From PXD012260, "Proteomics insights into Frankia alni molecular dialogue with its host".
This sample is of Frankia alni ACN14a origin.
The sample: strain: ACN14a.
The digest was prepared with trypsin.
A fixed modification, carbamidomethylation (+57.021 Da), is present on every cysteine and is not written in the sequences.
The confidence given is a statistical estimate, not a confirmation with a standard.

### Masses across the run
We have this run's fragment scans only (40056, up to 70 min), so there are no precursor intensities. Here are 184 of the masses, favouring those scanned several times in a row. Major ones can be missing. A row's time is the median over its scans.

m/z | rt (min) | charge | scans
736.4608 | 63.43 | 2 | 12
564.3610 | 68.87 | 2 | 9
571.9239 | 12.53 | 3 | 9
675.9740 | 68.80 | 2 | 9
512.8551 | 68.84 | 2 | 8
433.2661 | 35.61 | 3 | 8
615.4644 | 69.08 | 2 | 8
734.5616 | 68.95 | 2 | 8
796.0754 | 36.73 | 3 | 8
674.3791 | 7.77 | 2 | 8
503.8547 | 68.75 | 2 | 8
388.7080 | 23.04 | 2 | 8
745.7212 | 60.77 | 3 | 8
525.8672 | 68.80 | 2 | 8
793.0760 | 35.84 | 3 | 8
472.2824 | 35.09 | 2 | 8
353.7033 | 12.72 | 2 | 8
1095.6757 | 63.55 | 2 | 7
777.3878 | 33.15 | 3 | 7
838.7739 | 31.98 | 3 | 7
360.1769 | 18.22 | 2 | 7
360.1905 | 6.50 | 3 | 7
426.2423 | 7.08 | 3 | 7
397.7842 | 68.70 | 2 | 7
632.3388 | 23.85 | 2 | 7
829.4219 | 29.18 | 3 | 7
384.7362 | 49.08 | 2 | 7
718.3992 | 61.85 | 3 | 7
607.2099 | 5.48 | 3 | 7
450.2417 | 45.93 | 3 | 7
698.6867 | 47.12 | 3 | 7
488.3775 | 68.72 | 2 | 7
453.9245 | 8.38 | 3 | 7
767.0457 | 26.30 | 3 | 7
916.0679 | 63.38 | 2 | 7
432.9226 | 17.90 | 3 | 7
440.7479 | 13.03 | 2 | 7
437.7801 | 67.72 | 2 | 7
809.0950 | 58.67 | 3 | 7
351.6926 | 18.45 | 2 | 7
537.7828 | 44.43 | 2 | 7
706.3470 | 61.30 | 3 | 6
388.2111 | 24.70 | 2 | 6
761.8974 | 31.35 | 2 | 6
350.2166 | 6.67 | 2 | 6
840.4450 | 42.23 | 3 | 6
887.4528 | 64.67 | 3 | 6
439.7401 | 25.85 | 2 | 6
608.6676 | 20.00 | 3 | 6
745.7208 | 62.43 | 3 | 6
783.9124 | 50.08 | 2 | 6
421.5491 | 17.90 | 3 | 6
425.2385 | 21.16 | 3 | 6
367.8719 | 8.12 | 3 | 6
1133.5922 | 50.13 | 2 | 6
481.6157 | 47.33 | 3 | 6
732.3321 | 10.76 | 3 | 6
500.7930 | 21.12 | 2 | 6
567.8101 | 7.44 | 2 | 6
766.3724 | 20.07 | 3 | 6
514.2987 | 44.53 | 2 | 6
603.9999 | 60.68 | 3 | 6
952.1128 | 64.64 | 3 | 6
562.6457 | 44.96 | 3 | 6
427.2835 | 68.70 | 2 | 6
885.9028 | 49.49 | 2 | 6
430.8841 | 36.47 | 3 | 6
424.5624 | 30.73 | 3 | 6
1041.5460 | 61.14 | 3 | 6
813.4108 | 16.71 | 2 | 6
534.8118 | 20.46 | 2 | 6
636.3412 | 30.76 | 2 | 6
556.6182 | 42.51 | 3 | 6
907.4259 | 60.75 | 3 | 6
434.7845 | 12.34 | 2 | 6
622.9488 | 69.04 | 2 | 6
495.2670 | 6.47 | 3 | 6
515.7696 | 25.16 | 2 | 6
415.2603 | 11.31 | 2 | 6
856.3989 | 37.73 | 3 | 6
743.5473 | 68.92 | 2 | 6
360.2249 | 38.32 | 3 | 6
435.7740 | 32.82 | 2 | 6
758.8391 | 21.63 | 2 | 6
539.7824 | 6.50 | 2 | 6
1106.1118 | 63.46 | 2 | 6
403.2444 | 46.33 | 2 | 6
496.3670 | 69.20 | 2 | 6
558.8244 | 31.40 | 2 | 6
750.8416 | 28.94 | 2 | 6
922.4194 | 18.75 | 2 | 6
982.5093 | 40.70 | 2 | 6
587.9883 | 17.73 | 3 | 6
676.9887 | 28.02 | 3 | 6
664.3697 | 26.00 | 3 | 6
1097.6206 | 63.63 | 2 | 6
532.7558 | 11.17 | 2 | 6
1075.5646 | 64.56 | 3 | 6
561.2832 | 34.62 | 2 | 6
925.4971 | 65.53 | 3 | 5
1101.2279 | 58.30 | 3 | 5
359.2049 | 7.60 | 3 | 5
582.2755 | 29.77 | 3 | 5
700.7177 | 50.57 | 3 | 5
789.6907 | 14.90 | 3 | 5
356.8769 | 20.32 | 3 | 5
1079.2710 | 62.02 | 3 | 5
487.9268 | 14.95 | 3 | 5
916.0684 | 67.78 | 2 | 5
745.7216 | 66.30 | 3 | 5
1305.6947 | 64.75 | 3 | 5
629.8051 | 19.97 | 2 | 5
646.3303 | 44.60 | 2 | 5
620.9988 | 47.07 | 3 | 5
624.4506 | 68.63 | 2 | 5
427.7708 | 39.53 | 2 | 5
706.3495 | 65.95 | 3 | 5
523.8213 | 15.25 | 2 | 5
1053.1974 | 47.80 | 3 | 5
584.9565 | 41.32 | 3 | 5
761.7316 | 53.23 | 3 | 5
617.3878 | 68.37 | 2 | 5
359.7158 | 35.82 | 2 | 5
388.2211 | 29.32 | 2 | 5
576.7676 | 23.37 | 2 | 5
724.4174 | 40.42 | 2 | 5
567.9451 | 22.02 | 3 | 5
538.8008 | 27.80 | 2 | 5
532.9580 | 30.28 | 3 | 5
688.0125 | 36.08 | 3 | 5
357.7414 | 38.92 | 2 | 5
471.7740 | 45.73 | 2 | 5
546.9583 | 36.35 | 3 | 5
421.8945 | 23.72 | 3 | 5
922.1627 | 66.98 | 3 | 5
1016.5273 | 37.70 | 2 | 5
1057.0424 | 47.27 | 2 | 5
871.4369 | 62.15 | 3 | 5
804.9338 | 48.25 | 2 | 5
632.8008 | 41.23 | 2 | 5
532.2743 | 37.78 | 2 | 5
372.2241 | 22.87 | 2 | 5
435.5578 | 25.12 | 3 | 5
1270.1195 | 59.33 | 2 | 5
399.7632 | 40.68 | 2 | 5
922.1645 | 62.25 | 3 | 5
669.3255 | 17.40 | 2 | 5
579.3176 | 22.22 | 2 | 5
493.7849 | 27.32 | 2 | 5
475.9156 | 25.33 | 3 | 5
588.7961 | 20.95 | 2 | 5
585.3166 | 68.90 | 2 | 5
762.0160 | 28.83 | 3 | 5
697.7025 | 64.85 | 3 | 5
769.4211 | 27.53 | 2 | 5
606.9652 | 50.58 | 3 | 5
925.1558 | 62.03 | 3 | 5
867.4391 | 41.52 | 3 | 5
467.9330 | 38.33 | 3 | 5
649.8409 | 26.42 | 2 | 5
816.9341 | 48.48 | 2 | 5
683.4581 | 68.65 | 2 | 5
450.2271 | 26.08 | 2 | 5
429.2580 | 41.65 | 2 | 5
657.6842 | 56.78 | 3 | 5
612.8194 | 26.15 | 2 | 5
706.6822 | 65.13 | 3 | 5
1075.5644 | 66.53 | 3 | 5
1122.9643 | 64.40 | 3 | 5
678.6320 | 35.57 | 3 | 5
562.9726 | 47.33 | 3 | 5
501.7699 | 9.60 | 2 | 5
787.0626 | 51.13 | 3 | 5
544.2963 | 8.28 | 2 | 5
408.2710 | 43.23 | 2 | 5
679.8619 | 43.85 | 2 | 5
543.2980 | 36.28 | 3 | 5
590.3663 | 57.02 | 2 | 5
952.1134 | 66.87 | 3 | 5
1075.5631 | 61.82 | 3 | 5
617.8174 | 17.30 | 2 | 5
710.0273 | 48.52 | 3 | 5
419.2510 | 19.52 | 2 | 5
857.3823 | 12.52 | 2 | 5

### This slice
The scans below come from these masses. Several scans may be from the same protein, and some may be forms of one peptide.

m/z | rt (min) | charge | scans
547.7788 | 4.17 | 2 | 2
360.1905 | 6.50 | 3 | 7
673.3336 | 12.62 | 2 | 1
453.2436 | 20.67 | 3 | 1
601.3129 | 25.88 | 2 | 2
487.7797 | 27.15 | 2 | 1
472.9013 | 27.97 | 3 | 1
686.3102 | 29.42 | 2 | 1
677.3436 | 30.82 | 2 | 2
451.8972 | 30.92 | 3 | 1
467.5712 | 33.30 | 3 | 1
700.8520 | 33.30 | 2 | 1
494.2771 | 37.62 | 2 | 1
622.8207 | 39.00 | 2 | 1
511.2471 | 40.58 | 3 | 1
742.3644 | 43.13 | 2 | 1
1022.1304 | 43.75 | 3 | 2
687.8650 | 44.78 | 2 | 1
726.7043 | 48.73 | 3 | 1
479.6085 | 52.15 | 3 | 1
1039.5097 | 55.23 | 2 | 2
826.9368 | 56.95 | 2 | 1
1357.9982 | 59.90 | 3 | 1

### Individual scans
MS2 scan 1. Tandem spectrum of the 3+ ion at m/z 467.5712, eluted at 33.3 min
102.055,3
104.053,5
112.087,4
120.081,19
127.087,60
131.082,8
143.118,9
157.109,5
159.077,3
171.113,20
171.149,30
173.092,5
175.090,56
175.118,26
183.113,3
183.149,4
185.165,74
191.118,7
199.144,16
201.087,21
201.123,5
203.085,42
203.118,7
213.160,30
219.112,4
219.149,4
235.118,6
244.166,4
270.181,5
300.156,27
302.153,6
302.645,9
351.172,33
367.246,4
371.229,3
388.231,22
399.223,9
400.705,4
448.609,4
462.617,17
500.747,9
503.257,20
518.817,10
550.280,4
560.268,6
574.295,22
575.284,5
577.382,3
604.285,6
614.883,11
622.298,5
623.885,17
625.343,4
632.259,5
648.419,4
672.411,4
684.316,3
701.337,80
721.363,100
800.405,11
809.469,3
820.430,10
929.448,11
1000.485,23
Labelled peaks: {"102.055": "E immonium", "104.053": "M immonium", "112.087": "R-NH3 immonium", "157.109": "y1-H2O", "175.090": "a2", "175.118": "y1", "203.085": "b2", "270.181": "int(VVA)", "300.156": "int(VAE)", "302.153": "b3", "302.645": "y4++", "351.172": "y5++", "399.223": "int(VVAE)", "400.705": "y6++", "500.747": "y8++", "550.280": "y9++", "604.285": "y4", "684.316": "y5-NH3", "701.337": "y5", "800.405": "y6", "929.448": "y7", "1000.485": "y8"}
Candidate: AMVVAEVPHYER
Match confidence: secure

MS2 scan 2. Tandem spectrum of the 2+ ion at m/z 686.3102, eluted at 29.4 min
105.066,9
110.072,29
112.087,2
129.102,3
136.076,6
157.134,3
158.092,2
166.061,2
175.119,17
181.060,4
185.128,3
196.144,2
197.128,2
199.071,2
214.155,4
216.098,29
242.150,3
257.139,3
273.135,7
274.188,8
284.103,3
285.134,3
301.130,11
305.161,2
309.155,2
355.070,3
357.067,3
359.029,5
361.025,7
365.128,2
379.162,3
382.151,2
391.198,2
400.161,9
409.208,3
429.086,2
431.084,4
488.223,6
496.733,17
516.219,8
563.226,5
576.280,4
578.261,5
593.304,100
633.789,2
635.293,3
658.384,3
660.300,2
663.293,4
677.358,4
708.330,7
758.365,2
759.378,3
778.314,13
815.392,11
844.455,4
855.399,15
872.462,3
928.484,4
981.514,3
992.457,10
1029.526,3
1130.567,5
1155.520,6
Labelled peaks: {"110.072": "H immonium", "112.087": "R-NH3 immonium", "136.076": "Y immonium", "158.092": "y1-NH3", "175.119": "y1", "199.071": "b2-NH3", "216.098": "b2", "257.139": "int(HF-CO)", "273.135": "int(YH-CO)", "285.134": "int(HF)", "301.130": "int(YH)", "379.162": "b3", "400.161": "int(HFD)", "488.223": "y8-NH3++", "496.733": "y8++", "516.219": "b4", "563.226": "int(YHFD)", "576.280": "y5-NH3", "578.261": "y9++", "593.304": "y5", "635.293": "a5", "663.293": "b5", "708.330": "y6", "778.314": "b6", "855.399": "y7", "992.457": "y8", "1155.520": "y9"}
Candidate: SQYHFDPGTYR isolated at M+1
Match confidence: secure

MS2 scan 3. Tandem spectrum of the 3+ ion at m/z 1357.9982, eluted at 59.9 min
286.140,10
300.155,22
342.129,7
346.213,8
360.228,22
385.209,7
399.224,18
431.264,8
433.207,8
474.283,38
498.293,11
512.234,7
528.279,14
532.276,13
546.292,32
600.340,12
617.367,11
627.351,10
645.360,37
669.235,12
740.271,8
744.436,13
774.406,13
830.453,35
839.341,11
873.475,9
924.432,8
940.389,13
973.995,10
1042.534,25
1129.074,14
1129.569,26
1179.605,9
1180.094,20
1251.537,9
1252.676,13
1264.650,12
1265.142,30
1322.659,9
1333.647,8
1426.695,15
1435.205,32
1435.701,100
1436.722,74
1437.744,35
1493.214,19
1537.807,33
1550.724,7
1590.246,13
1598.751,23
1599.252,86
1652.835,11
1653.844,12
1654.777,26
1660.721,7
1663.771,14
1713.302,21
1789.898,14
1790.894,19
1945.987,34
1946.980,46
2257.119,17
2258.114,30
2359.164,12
Labelled peaks: {"286.140": "int(ADV)", "300.155": "int(LAD)", "342.129": "int(EPD)", "360.228": "b3", "385.209": "int(ADVV)", "399.224": "int(VLAD)", "431.264": "b4", "474.283": "y3", "512.234": "int(PEDAV)", "528.279": "b5-H2O", "546.292": "b5", "617.367": "a6", "627.351": "b6-H2O", "645.360": "b6", "669.235": "int(PDDPED)", "744.436": "b7", "873.475": "b8", "973.995": "y17++", "1129.569": "y20++", "1180.094": "y21++", "1265.142": "y23++", "1322.659": "y24++", "1426.695": "b13", "1435.701": "y26++", "1437.744": "y12", "1493.214": "y27++", "1550.724": "y28++", "1590.246": "y29-H2O++", "1599.252": "y29++", "1653.844": "y14", "1654.777": "y30-H2O++", "1663.771": "y30++", "1713.302": "y31++", "1790.894": "y15", "1946.980": "y17", "2258.114": "y20", "2359.164": "y21"}
Candidate: FVLADVVEPDDPEDAVTPVDGVHDTPSPLPDQ(deam)LDWLR isolated at M+2
Match confidence: favoured
Also possible: FVLADVVEPDDPEDAVTPVDGVHDTPSPLPDQLDWLR isolated at M+3 - outside chance
The extra dalton could be deamidation or an isotope peak.

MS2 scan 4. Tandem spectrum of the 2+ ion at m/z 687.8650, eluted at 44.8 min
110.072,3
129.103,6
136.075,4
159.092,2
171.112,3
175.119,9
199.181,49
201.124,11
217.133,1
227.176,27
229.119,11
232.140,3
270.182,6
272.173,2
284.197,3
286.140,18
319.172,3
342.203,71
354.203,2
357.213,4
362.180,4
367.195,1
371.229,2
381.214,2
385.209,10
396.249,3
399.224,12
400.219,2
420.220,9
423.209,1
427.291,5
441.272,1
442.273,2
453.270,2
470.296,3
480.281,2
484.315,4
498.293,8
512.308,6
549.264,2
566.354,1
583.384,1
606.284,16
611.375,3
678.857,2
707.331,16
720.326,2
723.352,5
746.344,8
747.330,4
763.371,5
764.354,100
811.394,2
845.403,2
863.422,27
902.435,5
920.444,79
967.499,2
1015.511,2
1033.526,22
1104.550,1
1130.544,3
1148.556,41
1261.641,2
Labelled peaks: {"171.112": "int(LG)", "175.119": "y1", "199.181": "a2", "201.124": "int(LD-CO)", "227.176": "b2", "229.119": "int(LD)", "232.140": "y2", "270.182": "int(LGV)", "286.140": "int(DLG)", "319.172": "y3", "342.203": "b3", "385.209": "int(DLGV)", "399.224": "int(LDLG)", "420.220": "y4", "423.209": "y9-H2O++", "484.315": "a5", "512.308": "b5", "549.264": "y5", "583.384": "a6", "606.284": "y6", "611.375": "b6", "678.857": "parent-H2O++", "707.331": "y7", "746.344": "y8-H2O", "747.330": "y8-NH3", "764.354": "y8", "863.422": "y9", "902.435": "y10-H2O", "920.444": "y10", "1015.511": "y11-H2O", "1033.526": "y11", "1130.544": "y12-H2O", "1148.556": "y12", "1261.641": "y13"}
Candidate: LLDLGVGTGETSGR
Match confidence: secure

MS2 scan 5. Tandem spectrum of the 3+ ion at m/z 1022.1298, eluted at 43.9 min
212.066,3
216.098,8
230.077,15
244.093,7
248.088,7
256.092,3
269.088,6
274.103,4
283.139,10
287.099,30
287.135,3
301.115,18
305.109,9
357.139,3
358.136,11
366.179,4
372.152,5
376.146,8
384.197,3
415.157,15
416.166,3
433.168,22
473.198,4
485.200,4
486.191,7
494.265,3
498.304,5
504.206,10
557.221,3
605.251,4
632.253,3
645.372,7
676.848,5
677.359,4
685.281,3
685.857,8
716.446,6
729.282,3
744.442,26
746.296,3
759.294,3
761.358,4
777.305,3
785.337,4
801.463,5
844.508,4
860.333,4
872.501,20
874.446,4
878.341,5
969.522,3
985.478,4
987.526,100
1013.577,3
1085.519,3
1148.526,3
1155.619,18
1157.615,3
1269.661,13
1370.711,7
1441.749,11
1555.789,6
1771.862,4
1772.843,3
Labelled peaks: {"216.098": "int(NT)", "230.077": "y3-H2O", "244.093": "int(GAD)", "248.088": "y3", "256.092": "int(TGD-H2O)", "274.103": "int(TGD)", "283.139": "int(PAN)", "287.099": "y4-H2O", "287.135": "int(ANT)", "301.115": "int(GAGD)", "305.109": "y4", "358.136": "y5-H2O", "376.146": "y5", "415.157": "y6-H2O", "433.168": "y6", "486.191": "y7-H2O", "494.265": "b9++", "498.304": "b4", "504.206": "y7", "605.251": "y8", "645.372": "b5", "676.848": "b13-H2O++", "685.857": "b13++", "716.446": "a6", "744.442": "b6", "759.294": "y10-H2O", "777.305": "y10", "801.463": "b7", "844.508": "a8", "860.333": "y11-H2O", "872.501": "b8", "878.341": "y11", "969.522": "b9-H2O", "987.526": "b9", "1155.619": "b11", "1269.661": "b12", "1370.711": "b13", "1441.749": "b14", "1555.789": "b15", "1771.862": "b17"}
Candidate: ILRDFVGADPANTANTDNTAETGDTAGAGDGG
Match confidence: secure

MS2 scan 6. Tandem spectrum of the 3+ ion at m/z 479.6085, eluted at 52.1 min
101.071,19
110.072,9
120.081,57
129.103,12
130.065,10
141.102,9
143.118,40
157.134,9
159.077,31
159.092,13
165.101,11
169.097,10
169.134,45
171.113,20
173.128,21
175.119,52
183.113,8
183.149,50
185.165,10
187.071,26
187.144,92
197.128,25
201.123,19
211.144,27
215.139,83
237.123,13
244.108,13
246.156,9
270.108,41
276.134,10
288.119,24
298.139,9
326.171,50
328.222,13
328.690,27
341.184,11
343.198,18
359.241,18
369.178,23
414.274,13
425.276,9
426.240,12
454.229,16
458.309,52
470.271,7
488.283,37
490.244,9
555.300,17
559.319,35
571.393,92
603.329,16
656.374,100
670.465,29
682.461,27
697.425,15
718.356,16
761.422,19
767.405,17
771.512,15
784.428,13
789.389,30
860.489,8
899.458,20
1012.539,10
Labelled peaks: {"101.071": "Q immonium", "175.119": "y1", "187.144": "a2", "197.128": "b2-H2O", "215.139": "b2", "246.156": "y2", "298.139": "int(PAE)", "326.171": "int(PLD)", "328.222": "b3", "328.690": "y6++", "359.241": "y3", "425.276": "b4", "454.229": "int(PLDQ)", "470.271": "y4-H2O", "488.283": "y4", "555.300": "y10++", "559.319": "y5", "603.329": "y11-NH3++", "656.374": "y6", "767.405": "y7-NH3", "784.428": "y7", "860.489": "b8-H2O", "899.458": "y8", "1012.539": "y9"}
Candidate: TLIPLDQPAELAR
Match confidence: secure
Apparently also in the isolation window: DATVIGLIR [z=2] - b2 187.071, b3 288.119, y4 458.309, y5 571.393, y6 670.465, y7 771.512

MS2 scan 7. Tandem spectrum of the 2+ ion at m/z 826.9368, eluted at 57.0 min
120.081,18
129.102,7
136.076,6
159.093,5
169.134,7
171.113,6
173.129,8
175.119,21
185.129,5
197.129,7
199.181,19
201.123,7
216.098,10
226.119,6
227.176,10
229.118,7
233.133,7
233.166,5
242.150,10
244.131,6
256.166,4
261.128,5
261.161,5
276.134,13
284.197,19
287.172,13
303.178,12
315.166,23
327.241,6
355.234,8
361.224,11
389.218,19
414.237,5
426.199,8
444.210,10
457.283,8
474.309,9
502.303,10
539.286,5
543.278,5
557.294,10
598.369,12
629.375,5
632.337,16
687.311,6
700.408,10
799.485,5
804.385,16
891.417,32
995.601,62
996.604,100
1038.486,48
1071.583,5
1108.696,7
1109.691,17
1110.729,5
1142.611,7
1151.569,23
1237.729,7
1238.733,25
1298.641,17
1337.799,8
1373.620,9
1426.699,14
Labelled peaks: {"120.081": "F immonium", "175.119": "y1", "199.181": "a2", "227.176": "b2", "242.150": "int(LGA)", "276.134": "int(GAF)", "284.197": "b3", "303.178": "y2", "327.241": "a4", "355.234": "b4", "389.218": "int(LGAF)", "474.309": "a5", "502.303": "b5", "632.337": "y5", "804.385": "y7", "891.417": "y8", "1038.486": "y9", "1151.569": "y10", "1298.641": "y11", "1426.699": "y13"}
Candidate: ILGAFLFSGDTVEQR
Match confidence: secure
Apparently also in the isolation window: VSGAVELPVVAAALAQR [z=2] - b3 244.131, b4 315.166, b5 414.237, b6 543.278, y6 629.375, y7 700.408, y8 799.485, y10 995.601, y12 1237.729

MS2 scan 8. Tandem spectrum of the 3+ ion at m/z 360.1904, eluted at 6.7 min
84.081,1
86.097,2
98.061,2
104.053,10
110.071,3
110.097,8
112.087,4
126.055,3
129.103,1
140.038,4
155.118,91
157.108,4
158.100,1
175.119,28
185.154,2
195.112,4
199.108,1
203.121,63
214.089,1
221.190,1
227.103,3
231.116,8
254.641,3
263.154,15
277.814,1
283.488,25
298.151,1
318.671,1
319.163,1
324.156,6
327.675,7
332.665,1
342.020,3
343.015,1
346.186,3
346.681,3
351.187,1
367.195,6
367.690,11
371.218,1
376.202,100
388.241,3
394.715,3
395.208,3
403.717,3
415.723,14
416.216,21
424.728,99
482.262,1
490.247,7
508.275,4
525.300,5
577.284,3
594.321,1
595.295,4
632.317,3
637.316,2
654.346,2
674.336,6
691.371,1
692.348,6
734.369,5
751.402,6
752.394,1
Labelled peaks: {"104.053": "M immonium", "110.071": "H immonium", "112.087": "R-NH3 immonium", "157.108": "y1-H2O", "175.119": "y1", "195.112": "int(PP)", "199.108": "int(PE-CO)", "203.121": "a2", "227.103": "int(PE)", "231.116": "b2", "254.641": "y4-NH3++", "263.154": "y4++", "283.488": "y7+++", "318.671": "y5-H2O++", "319.163": "y5-NH3++", "324.156": "int(PPE)", "327.675": "y5++", "351.187": "int(HGR)", "367.195": "y6-H2O++", "367.690": "y6-NH3++", "371.218": "y3-NH3", "376.202": "y6++", "388.241": "y3", "415.723": "y7-H2O++", "416.216": "y7-NH3++", "424.728": "y7++", "490.247": "y8++", "508.275": "y4-NH3", "525.300": "y4", "577.284": "int(PEHGR)", "637.316": "y5-NH3", "654.346": "y5", "674.336": "int(PPEHGR)", "734.369": "y6-NH3", "751.402": "y6"}
Candidate: VMPPEHGRR
Match confidence: secure

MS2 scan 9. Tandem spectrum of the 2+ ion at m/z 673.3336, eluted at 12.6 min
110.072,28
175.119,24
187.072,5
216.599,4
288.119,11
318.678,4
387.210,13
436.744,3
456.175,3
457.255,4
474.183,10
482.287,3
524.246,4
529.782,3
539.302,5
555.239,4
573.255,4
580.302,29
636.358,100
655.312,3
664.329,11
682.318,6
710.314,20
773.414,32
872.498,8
Labelled peaks: {"110.072": "H immonium", "175.119": "y1", "187.072": "b2", "288.119": "b3", "318.678": "y6++", "387.210": "y7++", "436.744": "y8++", "456.175": "b5-H2O", "474.183": "b5", "482.287": "y4", "529.782": "y10++", "539.302": "y5", "555.239": "b6-H2O", "573.255": "b6", "580.302": "y11++", "636.358": "y6", "664.329": "parent-H2O++", "682.318": "a7", "710.314": "b7", "773.414": "y7", "872.498": "y8"}
Candidate: ADTGEVHPGHGLR
Match confidence: secure

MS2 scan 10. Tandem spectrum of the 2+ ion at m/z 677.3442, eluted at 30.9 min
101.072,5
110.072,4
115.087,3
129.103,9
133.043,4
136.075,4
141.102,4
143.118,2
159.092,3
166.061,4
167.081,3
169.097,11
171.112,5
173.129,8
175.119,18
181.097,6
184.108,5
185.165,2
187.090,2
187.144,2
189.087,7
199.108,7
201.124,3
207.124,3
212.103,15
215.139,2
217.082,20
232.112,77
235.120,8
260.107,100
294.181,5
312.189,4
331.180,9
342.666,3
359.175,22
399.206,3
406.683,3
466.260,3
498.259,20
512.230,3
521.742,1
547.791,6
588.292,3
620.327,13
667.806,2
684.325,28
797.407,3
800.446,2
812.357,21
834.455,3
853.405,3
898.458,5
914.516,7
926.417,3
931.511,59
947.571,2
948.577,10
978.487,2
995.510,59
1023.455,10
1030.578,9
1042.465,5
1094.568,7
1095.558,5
Labelled peaks: {"110.072": "H immonium", "133.043": "a1", "171.112": "int(PT-CO)", "175.119": "y1", "181.097": "int(PT-H2O)", "187.144": "int(TL-CO)", "199.108": "int(PT)", "215.139": "int(TL)", "232.112": "a2", "260.107": "b2", "331.180": "a3", "342.666": "y6++", "359.175": "b3", "399.206": "y7++", "466.260": "y9-CH4SO++", "498.259": "y9++", "547.791": "y10++", "620.327": "y6-CH4SO", "684.325": "y6", "797.407": "y7", "834.455": "y8-CH4SO", "898.458": "y8", "931.511": "y9-CH4SO", "978.487": "y9-NH3", "995.510": "y9", "1030.578": "y10-CH4SO", "1094.568": "y10"}
Candidate: CVVPTLPM(ox)GAHR
Match confidence: secure

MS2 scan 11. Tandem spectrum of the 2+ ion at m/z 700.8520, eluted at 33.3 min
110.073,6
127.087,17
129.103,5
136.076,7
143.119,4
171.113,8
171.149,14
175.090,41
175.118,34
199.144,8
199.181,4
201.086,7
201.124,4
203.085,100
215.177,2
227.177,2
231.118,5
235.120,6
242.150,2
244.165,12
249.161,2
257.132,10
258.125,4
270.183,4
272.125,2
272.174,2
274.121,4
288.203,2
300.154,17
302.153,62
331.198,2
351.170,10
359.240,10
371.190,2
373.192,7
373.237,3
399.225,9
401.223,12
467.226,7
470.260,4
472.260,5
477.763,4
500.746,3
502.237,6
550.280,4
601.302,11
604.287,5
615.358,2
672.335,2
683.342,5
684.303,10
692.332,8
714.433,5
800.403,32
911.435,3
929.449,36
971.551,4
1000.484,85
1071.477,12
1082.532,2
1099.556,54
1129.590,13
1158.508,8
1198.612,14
The same neutral mass as scan 1, in a different charge state and at about the same time. The peaks in common include that scan's b3, y1, y4, y6, y7, y8, y8++ and y9++.
Labelled peaks: {"110.073": "H immonium", "136.076": "Y immonium", "143.119": "int(VA-CO)", "171.113": "int(VA)", "171.149": "int(VV-CO)", "175.090": "a2", "175.118": "y1", "199.144": "int(VV)", "201.086": "int(AE)", "203.085": "b2", "231.118": "int(MV)", "235.120": "int(PH)", "270.183": "int(VVA)", "300.154": "int(VAE)", "302.153": "b3", "399.225": "int(VVAE)", "401.223": "b4", "467.226": "y3", "472.260": "b5", "500.746": "y8++", "550.280": "y9++", "601.302": "b6", "604.287": "y4", "684.303": "y5-NH3", "692.332": "parent-NH3++", "800.403": "y6", "911.435": "y7-H2O", "929.449": "y7", "1000.484": "y8", "1082.532": "y9-NH3", "1099.556": "y9", "1198.612": "y10"}
Candidate: AMVVAEVPHYER
Match confidence: secure

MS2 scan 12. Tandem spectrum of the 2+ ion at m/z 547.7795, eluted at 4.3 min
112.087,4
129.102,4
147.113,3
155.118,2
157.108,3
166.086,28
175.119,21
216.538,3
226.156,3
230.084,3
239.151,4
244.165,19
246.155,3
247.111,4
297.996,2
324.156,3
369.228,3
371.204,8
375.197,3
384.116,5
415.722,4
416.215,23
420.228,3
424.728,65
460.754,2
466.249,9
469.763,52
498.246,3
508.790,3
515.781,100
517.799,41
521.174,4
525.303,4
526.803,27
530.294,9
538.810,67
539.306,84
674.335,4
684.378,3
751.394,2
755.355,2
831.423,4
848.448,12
Compared with scan 8, this peptide measures about 16.00 Da heavier. Shared peaks include scan 8's y1, y4, y6 and y7++. Moved by the same mass, divided by the ion's charge: that scan's b2 to 247.111, y8++ to 498.246.
Labelled peaks: {"112.087": "R-NH3 immonium", "157.108": "y1-H2O", "175.119": "y1", "247.111": "b2", "324.156": "int(PPE)", "415.722": "y7-H2O++", "416.215": "y7-NH3++", "424.728": "y7++", "466.249": "y8-CH4SO++", "498.246": "y8++", "515.781": "parent-CH4SO++", "525.303": "y4", "674.335": "int(PPEHGR)", "751.394": "y6", "831.423": "y7-NH3", "848.448": "y7"}
Candidate: VM(ox)PPEHGRR
Match confidence: secure

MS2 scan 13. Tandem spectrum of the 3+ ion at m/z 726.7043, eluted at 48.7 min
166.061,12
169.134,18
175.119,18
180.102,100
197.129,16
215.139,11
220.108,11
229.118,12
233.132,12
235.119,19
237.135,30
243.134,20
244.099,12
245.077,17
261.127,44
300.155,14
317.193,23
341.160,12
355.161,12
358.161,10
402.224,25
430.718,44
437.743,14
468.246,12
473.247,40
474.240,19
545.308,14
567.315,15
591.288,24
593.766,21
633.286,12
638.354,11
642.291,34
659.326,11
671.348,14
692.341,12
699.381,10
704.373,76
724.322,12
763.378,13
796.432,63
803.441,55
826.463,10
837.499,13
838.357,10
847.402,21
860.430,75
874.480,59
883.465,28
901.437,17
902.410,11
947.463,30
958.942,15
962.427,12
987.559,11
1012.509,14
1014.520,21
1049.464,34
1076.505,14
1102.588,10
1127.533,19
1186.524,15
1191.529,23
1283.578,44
Labelled peaks: {"175.119": "y1", "237.135": "b2", "300.155": "int(ALD)", "317.193": "y3", "355.161": "int(PDAA)", "358.161": "int(LDE)", "402.224": "b8++", "430.718": "y8++", "437.743": "b9++", "468.246": "int(PDAAL)", "545.308": "y5", "567.315": "int(PDAALV)", "591.288": "b6", "692.341": "y6", "699.381": "y7-CH4SO", "704.373": "b7", "763.378": "y7", "796.432": "y8-CH4SO", "803.441": "b8", "860.430": "y8", "874.480": "b9", "883.465": "y9-CH4SO", "947.463": "y9", "987.559": "b10", "1012.509": "y10-CH4SO", "1076.505": "y10", "1102.588": "b11", "1127.533": "y11-CH4SO", "1191.529": "y11"}
Candidate: VHPDAALVALDESPAM(ox)LDAAR
Match confidence: probable
Apparently also in the isolation window: IM(ox)LEIDYPHSDSTWPNSR [z=3] - b2 261.127, y4 473.247, y5 659.326, y7 847.402, y8 962.427, y9 1049.464, y10 1186.524, y11 1283.578

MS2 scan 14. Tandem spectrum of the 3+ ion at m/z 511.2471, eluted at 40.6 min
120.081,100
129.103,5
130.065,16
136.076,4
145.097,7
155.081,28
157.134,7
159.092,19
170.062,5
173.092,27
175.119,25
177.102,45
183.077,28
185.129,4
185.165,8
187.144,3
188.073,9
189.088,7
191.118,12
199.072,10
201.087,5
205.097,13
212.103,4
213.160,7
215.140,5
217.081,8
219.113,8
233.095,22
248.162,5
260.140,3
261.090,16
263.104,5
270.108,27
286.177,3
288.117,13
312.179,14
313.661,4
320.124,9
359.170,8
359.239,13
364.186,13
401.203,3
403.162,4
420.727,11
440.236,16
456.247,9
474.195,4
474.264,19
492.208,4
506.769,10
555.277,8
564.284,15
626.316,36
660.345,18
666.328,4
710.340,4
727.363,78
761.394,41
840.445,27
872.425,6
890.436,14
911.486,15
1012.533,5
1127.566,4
Labelled peaks: {"120.081": "F immonium", "157.134": "int(AI-CO)", "159.092": "W immonium", "173.092": "a2", "175.119": "y1", "177.102": "int(GF-CO)", "183.077": "b2-H2O", "185.129": "int(AI)", "187.144": "int(IT-CO)", "189.088": "int(DT-CO)", "199.072": "int(DT-H2O)", "201.087": "b2", "205.097": "int(GF)", "215.140": "int(IT)", "217.081": "int(DT)", "263.104": "int(FD)", "270.108": "int(DTA-H2O)", "286.177": "int(TAI)", "288.117": "int(DTA)", "312.179": "y2", "313.661": "y4++", "320.124": "int(GFD)", "364.186": "y5++", "401.203": "int(DTAI)", "420.727": "y6++", "440.236": "y3", "456.247": "y7++", "506.769": "y8++", "555.277": "y9-H2O++", "564.284": "y9++", "626.316": "y4", "666.328": "y11++", "710.340": "y5-NH3", "727.363": "y5", "840.445": "y6", "911.486": "y7", "1012.533": "y8", "1127.566": "y9"}
Candidate: EAGFDTAITWQHR
Match confidence: secure
Apparently also in the isolation window: METWDAIR [z=2] - b2 261.090, y3 359.239, y4 474.264, y5 660.345, y6 761.394, y7 890.436

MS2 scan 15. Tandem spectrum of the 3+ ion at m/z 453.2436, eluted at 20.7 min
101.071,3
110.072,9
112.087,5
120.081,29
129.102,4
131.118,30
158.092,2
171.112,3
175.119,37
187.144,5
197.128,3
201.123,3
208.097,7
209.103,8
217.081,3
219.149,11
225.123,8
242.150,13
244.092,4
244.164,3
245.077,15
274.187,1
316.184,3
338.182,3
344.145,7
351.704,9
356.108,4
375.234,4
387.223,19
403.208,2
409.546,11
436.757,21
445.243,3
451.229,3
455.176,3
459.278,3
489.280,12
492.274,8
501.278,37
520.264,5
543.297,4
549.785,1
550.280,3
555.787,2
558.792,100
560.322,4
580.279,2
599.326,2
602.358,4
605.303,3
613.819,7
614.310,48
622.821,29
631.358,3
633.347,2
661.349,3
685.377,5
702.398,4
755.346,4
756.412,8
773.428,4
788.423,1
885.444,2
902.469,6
Labelled peaks: {"101.071": "Q immonium", "112.087": "R-NH3 immonium", "158.092": "y1-NH3", "171.112": "int(VA)", "175.119": "y1", "217.081": "int(DE-CO)", "225.123": "b2-NH3", "242.150": "b2", "244.092": "int(QD)", "245.077": "int(DE)", "316.184": "y6++", "344.145": "int(DEV)", "351.704": "y7++", "387.223": "y8++", "436.757": "y9++", "459.278": "y4", "492.274": "y10-H2O++", "501.278": "y10++", "543.297": "y5-NH3", "549.785": "y11-H2O++", "550.280": "y11-NH3++", "558.792": "y11++", "560.322": "y5", "613.819": "y12-H2O++", "614.310": "y12-NH3++", "622.821": "y12++", "631.358": "y6", "685.377": "y7-NH3", "702.398": "y7", "756.412": "y8-NH3"}
Candidate: LQDEVAAATAGRR
Match confidence: secure

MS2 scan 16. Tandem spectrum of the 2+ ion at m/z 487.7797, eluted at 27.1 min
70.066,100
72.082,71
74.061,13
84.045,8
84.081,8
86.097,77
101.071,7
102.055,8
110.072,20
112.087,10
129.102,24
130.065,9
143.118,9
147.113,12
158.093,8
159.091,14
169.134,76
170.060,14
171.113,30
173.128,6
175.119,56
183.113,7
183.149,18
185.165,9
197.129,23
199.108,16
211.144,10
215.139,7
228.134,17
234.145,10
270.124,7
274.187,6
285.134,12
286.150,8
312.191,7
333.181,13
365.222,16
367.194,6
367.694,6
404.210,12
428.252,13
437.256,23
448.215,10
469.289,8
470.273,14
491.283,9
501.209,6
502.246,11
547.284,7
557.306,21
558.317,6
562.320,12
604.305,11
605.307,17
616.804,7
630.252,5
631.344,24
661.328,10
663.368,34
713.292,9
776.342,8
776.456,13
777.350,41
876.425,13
Labelled peaks: {"70.066": "P immonium", "74.061": "a1", "84.081": "K-NH3 immonium", "86.097": "L/I immonium", "129.102": "y1-H2O", "147.113": "y1", "171.113": "a2", "199.108": "b2", "234.145": "y2", "312.191": "b3", "428.252": "y9-H2O++", "437.256": "y9++", "491.283": "y5", "562.320": "y6", "663.368": "y7", "776.456": "y8"}
Candidate: TPLTASGLSK
Match confidence: secure

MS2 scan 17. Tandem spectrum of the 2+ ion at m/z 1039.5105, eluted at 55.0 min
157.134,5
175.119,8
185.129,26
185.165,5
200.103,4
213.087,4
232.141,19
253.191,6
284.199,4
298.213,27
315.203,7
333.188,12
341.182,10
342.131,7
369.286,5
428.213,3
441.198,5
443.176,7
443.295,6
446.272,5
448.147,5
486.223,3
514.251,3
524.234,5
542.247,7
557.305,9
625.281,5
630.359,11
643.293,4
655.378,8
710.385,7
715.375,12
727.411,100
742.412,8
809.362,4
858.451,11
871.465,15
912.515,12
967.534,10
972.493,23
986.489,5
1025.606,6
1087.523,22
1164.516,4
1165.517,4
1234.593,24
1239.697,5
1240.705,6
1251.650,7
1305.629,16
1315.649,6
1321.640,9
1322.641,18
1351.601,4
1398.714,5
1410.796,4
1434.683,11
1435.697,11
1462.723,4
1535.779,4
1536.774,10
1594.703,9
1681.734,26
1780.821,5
Labelled peaks: {"157.134": "a2", "175.119": "y1", "185.129": "b2", "232.141": "y2", "284.199": "int(ALV)", "298.213": "b3", "333.188": "y3", "446.272": "y4", "448.147": "int(SCEA)", "630.359": "y6", "710.385": "y7-NH3", "727.411": "y7", "858.451": "y8", "972.493": "y9", "1087.523": "y10", "1234.593": "y11", "1305.629": "y12", "1351.601": "b12", "1434.683": "y13", "1435.697": "y13 isotope", "1594.703": "y14", "1681.734": "y15"}
Candidate: IALVSCEAFDNMPPSLTGR
Match confidence: secure
Apparently also in the isolation window: TPDEVTISFTDGVPTGLDGR [z=2] - b4 443.176, b5 542.247, b6 643.293, y7 715.375, y9 871.465, y10 986.489, y13 1321.640, y15 1535.779

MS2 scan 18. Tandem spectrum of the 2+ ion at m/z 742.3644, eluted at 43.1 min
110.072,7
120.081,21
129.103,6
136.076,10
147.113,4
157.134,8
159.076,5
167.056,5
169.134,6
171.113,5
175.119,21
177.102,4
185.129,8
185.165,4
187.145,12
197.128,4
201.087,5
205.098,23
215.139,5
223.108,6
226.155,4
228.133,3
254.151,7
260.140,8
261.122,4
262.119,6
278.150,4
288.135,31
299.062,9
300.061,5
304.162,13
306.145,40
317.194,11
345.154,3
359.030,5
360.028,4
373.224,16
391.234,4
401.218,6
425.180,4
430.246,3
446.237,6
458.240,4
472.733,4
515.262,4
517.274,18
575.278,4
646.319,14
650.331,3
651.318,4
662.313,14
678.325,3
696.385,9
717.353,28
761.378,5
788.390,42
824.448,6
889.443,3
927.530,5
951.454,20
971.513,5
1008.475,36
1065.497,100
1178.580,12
Labelled peaks: {"120.081": "F immonium", "136.076": "Y immonium", "159.076": "int(GT)", "171.113": "int(LG)", "175.119": "y1", "177.102": "a2", "187.145": "int(TL-CO)", "197.128": "int(TL-H2O)", "201.087": "int(AE)", "205.098": "b2", "215.139": "int(TL)", "228.133": "int(LGG)", "278.150": "a3", "288.135": "b3-H2O", "306.145": "b3", "317.194": "y3", "401.218": "b4-H2O", "446.237": "y4", "458.240": "b5-H2O", "515.262": "b6-H2O", "517.274": "y5", "646.319": "y6", "678.325": "b7-H2O", "717.353": "y7", "788.390": "y8", "951.454": "y9", "1008.475": "y10", "1065.497": "y11", "1178.580": "y12"}
Candidate: FGTLGGYAAEAEAAR
Match confidence: secure

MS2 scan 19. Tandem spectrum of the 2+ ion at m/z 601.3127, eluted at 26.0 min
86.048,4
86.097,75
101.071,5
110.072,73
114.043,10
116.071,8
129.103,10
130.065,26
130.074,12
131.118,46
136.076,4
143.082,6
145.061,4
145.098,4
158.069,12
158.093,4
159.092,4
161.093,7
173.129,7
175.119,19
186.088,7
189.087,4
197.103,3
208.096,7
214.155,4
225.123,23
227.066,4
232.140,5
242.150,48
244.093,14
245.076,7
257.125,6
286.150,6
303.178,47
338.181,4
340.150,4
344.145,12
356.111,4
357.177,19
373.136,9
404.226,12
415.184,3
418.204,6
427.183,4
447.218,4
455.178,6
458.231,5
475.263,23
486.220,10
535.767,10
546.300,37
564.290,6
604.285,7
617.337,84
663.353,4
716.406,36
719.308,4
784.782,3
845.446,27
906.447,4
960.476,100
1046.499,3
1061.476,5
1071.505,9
Relative to scan 15, this peptide measures about 156.10 Da lighter. The peaks in common include scan 15's b2 and y1. Shifted by that mass: that scan's y4 to 303.178 (y3 here), y5 to 404.226 (y4 here), y6 to 475.263 (y5 here), y7 to 546.300 (y6 here).
Labelled peaks: {"86.097": "L/I immonium", "101.071": "Q immonium", "143.082": "int(AA)", "158.093": "y1-NH3", "175.119": "y1", "214.155": "a2", "225.123": "b2-NH3", "227.066": "int(DE-H2O)", "232.140": "y2", "242.150": "b2", "244.093": "int(QD)", "245.076": "int(DE)", "286.150": "y3-NH3", "303.178": "y3", "340.150": "b3-NH3", "344.145": "int(DEV)", "357.177": "b3", "373.136": "int(QDE)", "404.226": "y4", "415.184": "int(DEVA)", "475.263": "y5", "486.220": "b4", "535.767": "y11-H2O++", "546.300": "y6", "617.337": "y7", "716.406": "y8", "845.446": "y9", "960.476": "y10", "1071.505": "y11-NH3"}
Candidate: LQDEVAAATAGR
Match confidence: secure

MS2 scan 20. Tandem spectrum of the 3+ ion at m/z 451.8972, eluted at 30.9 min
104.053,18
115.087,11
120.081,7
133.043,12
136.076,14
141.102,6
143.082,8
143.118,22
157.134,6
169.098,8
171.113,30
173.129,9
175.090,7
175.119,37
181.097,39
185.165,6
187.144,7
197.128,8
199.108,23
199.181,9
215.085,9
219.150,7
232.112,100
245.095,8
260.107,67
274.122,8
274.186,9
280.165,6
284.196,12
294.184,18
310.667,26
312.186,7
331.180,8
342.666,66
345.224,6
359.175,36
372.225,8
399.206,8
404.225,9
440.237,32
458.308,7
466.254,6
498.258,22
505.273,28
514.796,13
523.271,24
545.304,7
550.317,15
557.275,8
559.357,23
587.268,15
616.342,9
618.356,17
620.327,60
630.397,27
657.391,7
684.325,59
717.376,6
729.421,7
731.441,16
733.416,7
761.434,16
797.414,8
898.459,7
The same neutral mass as scan 10, in a different charge state and at about the same time. Shared peaks include that scan's b3, y1, y6, y6++, y7, y7++, y8 and y9++.
Labelled peaks: {"104.053": "M immonium", "133.043": "a1", "175.119": "y1", "181.097": "int(PT-H2O)", "197.128": "int(VP)", "199.108": "int(PT)", "232.112": "a2", "245.095": "int(PM(ox))", "260.107": "b2", "310.667": "y6-CH4SO++", "331.180": "a3", "342.666": "y6++", "359.175": "b3", "399.206": "y7++", "440.237": "y4", "498.258": "y9++", "523.271": "y5-CH4SO", "557.275": "b5", "587.268": "y5", "620.327": "y6-CH4SO", "684.325": "y6", "733.416": "y7-CH4SO", "797.414": "y7", "898.459": "y8"}
Candidate: CVVPTLPM(ox)GAHR
Match confidence: secure
Apparently also in the isolation window: AVLLTATGR [z=2] - b2 171.113, b3 284.196, y4 404.225, y5 505.273, y6 618.356, y7 731.441

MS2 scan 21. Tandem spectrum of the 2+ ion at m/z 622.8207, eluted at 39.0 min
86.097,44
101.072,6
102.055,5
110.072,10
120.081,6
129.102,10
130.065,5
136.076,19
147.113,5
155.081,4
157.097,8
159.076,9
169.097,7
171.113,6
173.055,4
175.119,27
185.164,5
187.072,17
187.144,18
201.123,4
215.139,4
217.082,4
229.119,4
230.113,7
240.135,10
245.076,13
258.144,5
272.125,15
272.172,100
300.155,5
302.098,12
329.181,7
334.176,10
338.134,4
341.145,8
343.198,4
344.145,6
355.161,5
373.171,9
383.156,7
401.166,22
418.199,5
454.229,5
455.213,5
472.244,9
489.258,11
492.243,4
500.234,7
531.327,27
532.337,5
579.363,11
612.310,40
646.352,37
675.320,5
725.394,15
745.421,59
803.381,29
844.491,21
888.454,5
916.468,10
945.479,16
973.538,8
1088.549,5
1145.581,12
Labelled peaks: {"86.097": "L/I immonium", "101.072": "Q immonium", "102.055": "E immonium", "136.076": "Y immonium", "159.076": "a2", "175.119": "y1", "187.072": "b2", "272.172": "y2", "300.155": "b3", "334.176": "int(LGY)", "341.145": "int(PQD)", "454.229": "int(LPQD)", "612.310": "y5", "725.394": "y6", "888.454": "y7", "945.479": "y8"}
Candidate: GELGYLPQDPR
Match confidence: probable
Apparently also in the isolation window: VGDEVVDGSVLR [z=2] - b2 157.097, b3 272.125, b4 401.166, b5 500.234, y5 531.327, y6 646.352, y7 745.421, y8 844.491, y9 973.538, y11 1145.581

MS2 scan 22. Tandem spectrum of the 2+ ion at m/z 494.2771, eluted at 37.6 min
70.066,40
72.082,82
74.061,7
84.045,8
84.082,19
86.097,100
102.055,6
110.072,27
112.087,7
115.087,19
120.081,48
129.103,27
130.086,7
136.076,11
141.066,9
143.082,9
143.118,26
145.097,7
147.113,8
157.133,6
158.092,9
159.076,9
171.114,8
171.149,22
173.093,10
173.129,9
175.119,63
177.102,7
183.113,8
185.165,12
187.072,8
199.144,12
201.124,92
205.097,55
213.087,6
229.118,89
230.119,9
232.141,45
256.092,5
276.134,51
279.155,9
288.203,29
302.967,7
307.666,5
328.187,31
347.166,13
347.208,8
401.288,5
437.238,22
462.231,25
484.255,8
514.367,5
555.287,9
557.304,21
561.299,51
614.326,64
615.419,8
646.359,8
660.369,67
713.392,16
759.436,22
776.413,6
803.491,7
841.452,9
Labelled peaks: {"72.082": "V immonium", "74.061": "T immonium", "86.097": "L/I immonium", "112.087": "R-NH3 immonium", "145.097": "int(TA-CO)", "158.092": "y1-NH3", "159.076": "int(AD-CO)", "171.149": "int(VV-CO)", "173.093": "int(TA)", "175.119": "y1", "187.072": "int(AD)", "199.144": "int(VV)", "201.124": "a2", "229.118": "b2", "328.187": "b3", "462.231": "y4", "561.299": "y5", "660.369": "y6", "759.436": "y7"}
Candidate: DLVVVTADR
Match confidence: secure
Apparently also in the isolation window: FGAVGPLDGR [z=2] - b2 205.097, y2 232.141, b3 276.134, y3 347.166, y5 557.304, y6 614.326, y7 713.392, y9 841.452

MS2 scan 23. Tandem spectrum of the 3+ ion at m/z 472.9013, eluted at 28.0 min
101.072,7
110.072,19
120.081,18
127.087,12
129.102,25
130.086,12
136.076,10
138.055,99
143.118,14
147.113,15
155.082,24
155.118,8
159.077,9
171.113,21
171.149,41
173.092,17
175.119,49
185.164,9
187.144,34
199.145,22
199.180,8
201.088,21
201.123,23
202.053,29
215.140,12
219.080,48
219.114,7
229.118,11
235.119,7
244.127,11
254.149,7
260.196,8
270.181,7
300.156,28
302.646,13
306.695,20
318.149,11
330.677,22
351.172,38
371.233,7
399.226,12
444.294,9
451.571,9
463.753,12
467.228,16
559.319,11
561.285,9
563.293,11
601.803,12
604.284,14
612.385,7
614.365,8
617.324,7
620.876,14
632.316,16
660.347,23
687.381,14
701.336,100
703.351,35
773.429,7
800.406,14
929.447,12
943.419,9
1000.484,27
Compared with scan 1, the neutral mass is about 15.99 Da heavier. Shared peaks include scan 1's y1, y4, y4++, y5, y5++, y6, y7 and y8. Shifted by that mass: scan 1's b2 to 219.080, b3 to 318.149.
Labelled peaks: {"110.072": "H immonium", "136.076": "Y immonium", "155.082": "b2-CH4SO", "175.119": "y1", "219.080": "b2", "254.149": "b3-CH4SO", "270.181": "int(VVA)", "300.156": "int(VAE)", "302.646": "y4++", "318.149": "b3", "351.172": "y5++", "399.226": "int(VVAE)", "451.571": "parent-CH4SO+++", "467.228": "y3", "604.284": "y4", "701.336": "y5", "800.406": "y6", "929.447": "y7", "1000.484": "y8"}
Candidate: AM(ox)VVAEVPHYER
Match confidence: secure

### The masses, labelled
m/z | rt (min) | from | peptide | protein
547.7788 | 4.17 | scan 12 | VM(ox)PPEHGRR | Oxidoreductase (Q0RMZ5)
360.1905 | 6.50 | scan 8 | VMPPEHGRR | Oxidoreductase (Q0RMZ5)
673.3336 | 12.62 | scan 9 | ADTGEVHPGHGLR | ABC transporter ATP-binding protein (Q0RH47)
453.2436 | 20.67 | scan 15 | LQDEVAAATAGRR | Methyltransferase (Q0RAU7)
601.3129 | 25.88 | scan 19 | LQDEVAAATAGR | Methyltransferase (Q0RAU7)
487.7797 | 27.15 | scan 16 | TPLTASGLSK | ABC transporter ATP-binding protein (Q0RH47)
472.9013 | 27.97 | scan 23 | AM(ox)VVAEVPHYER | Methyltransferase (Q0RAU7)
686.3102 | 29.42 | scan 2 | SQYHFDPGTYR isolated at M+1 | Methyltransferase (Q0RAU7)
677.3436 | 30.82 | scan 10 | CVVPTLPM(ox)GAHR | Oxidoreductase (Q0RMZ5)
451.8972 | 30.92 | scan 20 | CVVPTLPM(ox)GAHR | Oxidoreductase (Q0RMZ5)
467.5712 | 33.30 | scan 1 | AMVVAEVPHYER | Methyltransferase (Q0RAU7)
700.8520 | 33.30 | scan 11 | AMVVAEVPHYER | Methyltransferase (Q0RAU7)
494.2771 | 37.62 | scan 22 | DLVVVTADR | Methyltransferase (Q0RAU7)
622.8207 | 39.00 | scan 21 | GELGYLPQDPR | ABC transporter ATP-binding protein (Q0RH47)
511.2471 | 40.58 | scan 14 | EAGFDTAITWQHR | Methyltransferase (Q0RAU7)
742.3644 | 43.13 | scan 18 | FGTLGGYAAEAEAAR | ABC transporter ATP-binding protein (Q0RH47)
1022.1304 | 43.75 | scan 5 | ILRDFVGADPANTANTDNTAETGDTAGAGDGG | Oxidoreductase (Q0RMZ5)
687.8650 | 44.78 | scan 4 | LLDLGVGTGETSGR | Methyltransferase (Q0RAU7)
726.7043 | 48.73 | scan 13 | VHPDAALVALDESPAM(ox)LDAAR | Methyltransferase (Q0RAU7)
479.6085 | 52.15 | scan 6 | TLIPLDQPAELAR | Oxidoreductase (Q0RMZ5)
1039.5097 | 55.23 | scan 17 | IALVSCEAFDNMPPSLTGR | Oxidoreductase (Q0RMZ5)
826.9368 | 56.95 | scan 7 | ILGAFLFSGDTVEQR | ABC transporter ATP-binding protein (Q0RH47)
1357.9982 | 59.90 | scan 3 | FVLADVVEPDDPEDAVTPVDGVHDTPSPLPDQ(deam)LDWLR isolated at M+2 (uncertain) | Methyltransferase (Q0RAU7)

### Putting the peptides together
- Scans 1, 2, 3, 4, 11, 13, 14, 15, 19, 22 and 23: 9 peptides of Methyltransferase (FRAAL6820, Q0RAU7). These scans cover residues 2-37, 41-54, 58-78 and 134-192 of its 195 residues.
- Scans 5, 6, 8, 10, 12, 17 and 20: 5 peptides of Oxidoreductase (FRAAL2452, Q0RMZ5). These scans cover residues 88-99, 160-178, 280-288 and 306-350 of its 350 residues.
- Scans 7, 9, 16, 18 and 21: 5 peptides of ABC transporter ATP-binding protein (FRAAL4544, Q0RH47). These scans cover residues 62-72, 127-141, 329-338, 382-394 and 430-444 of its 537 residues.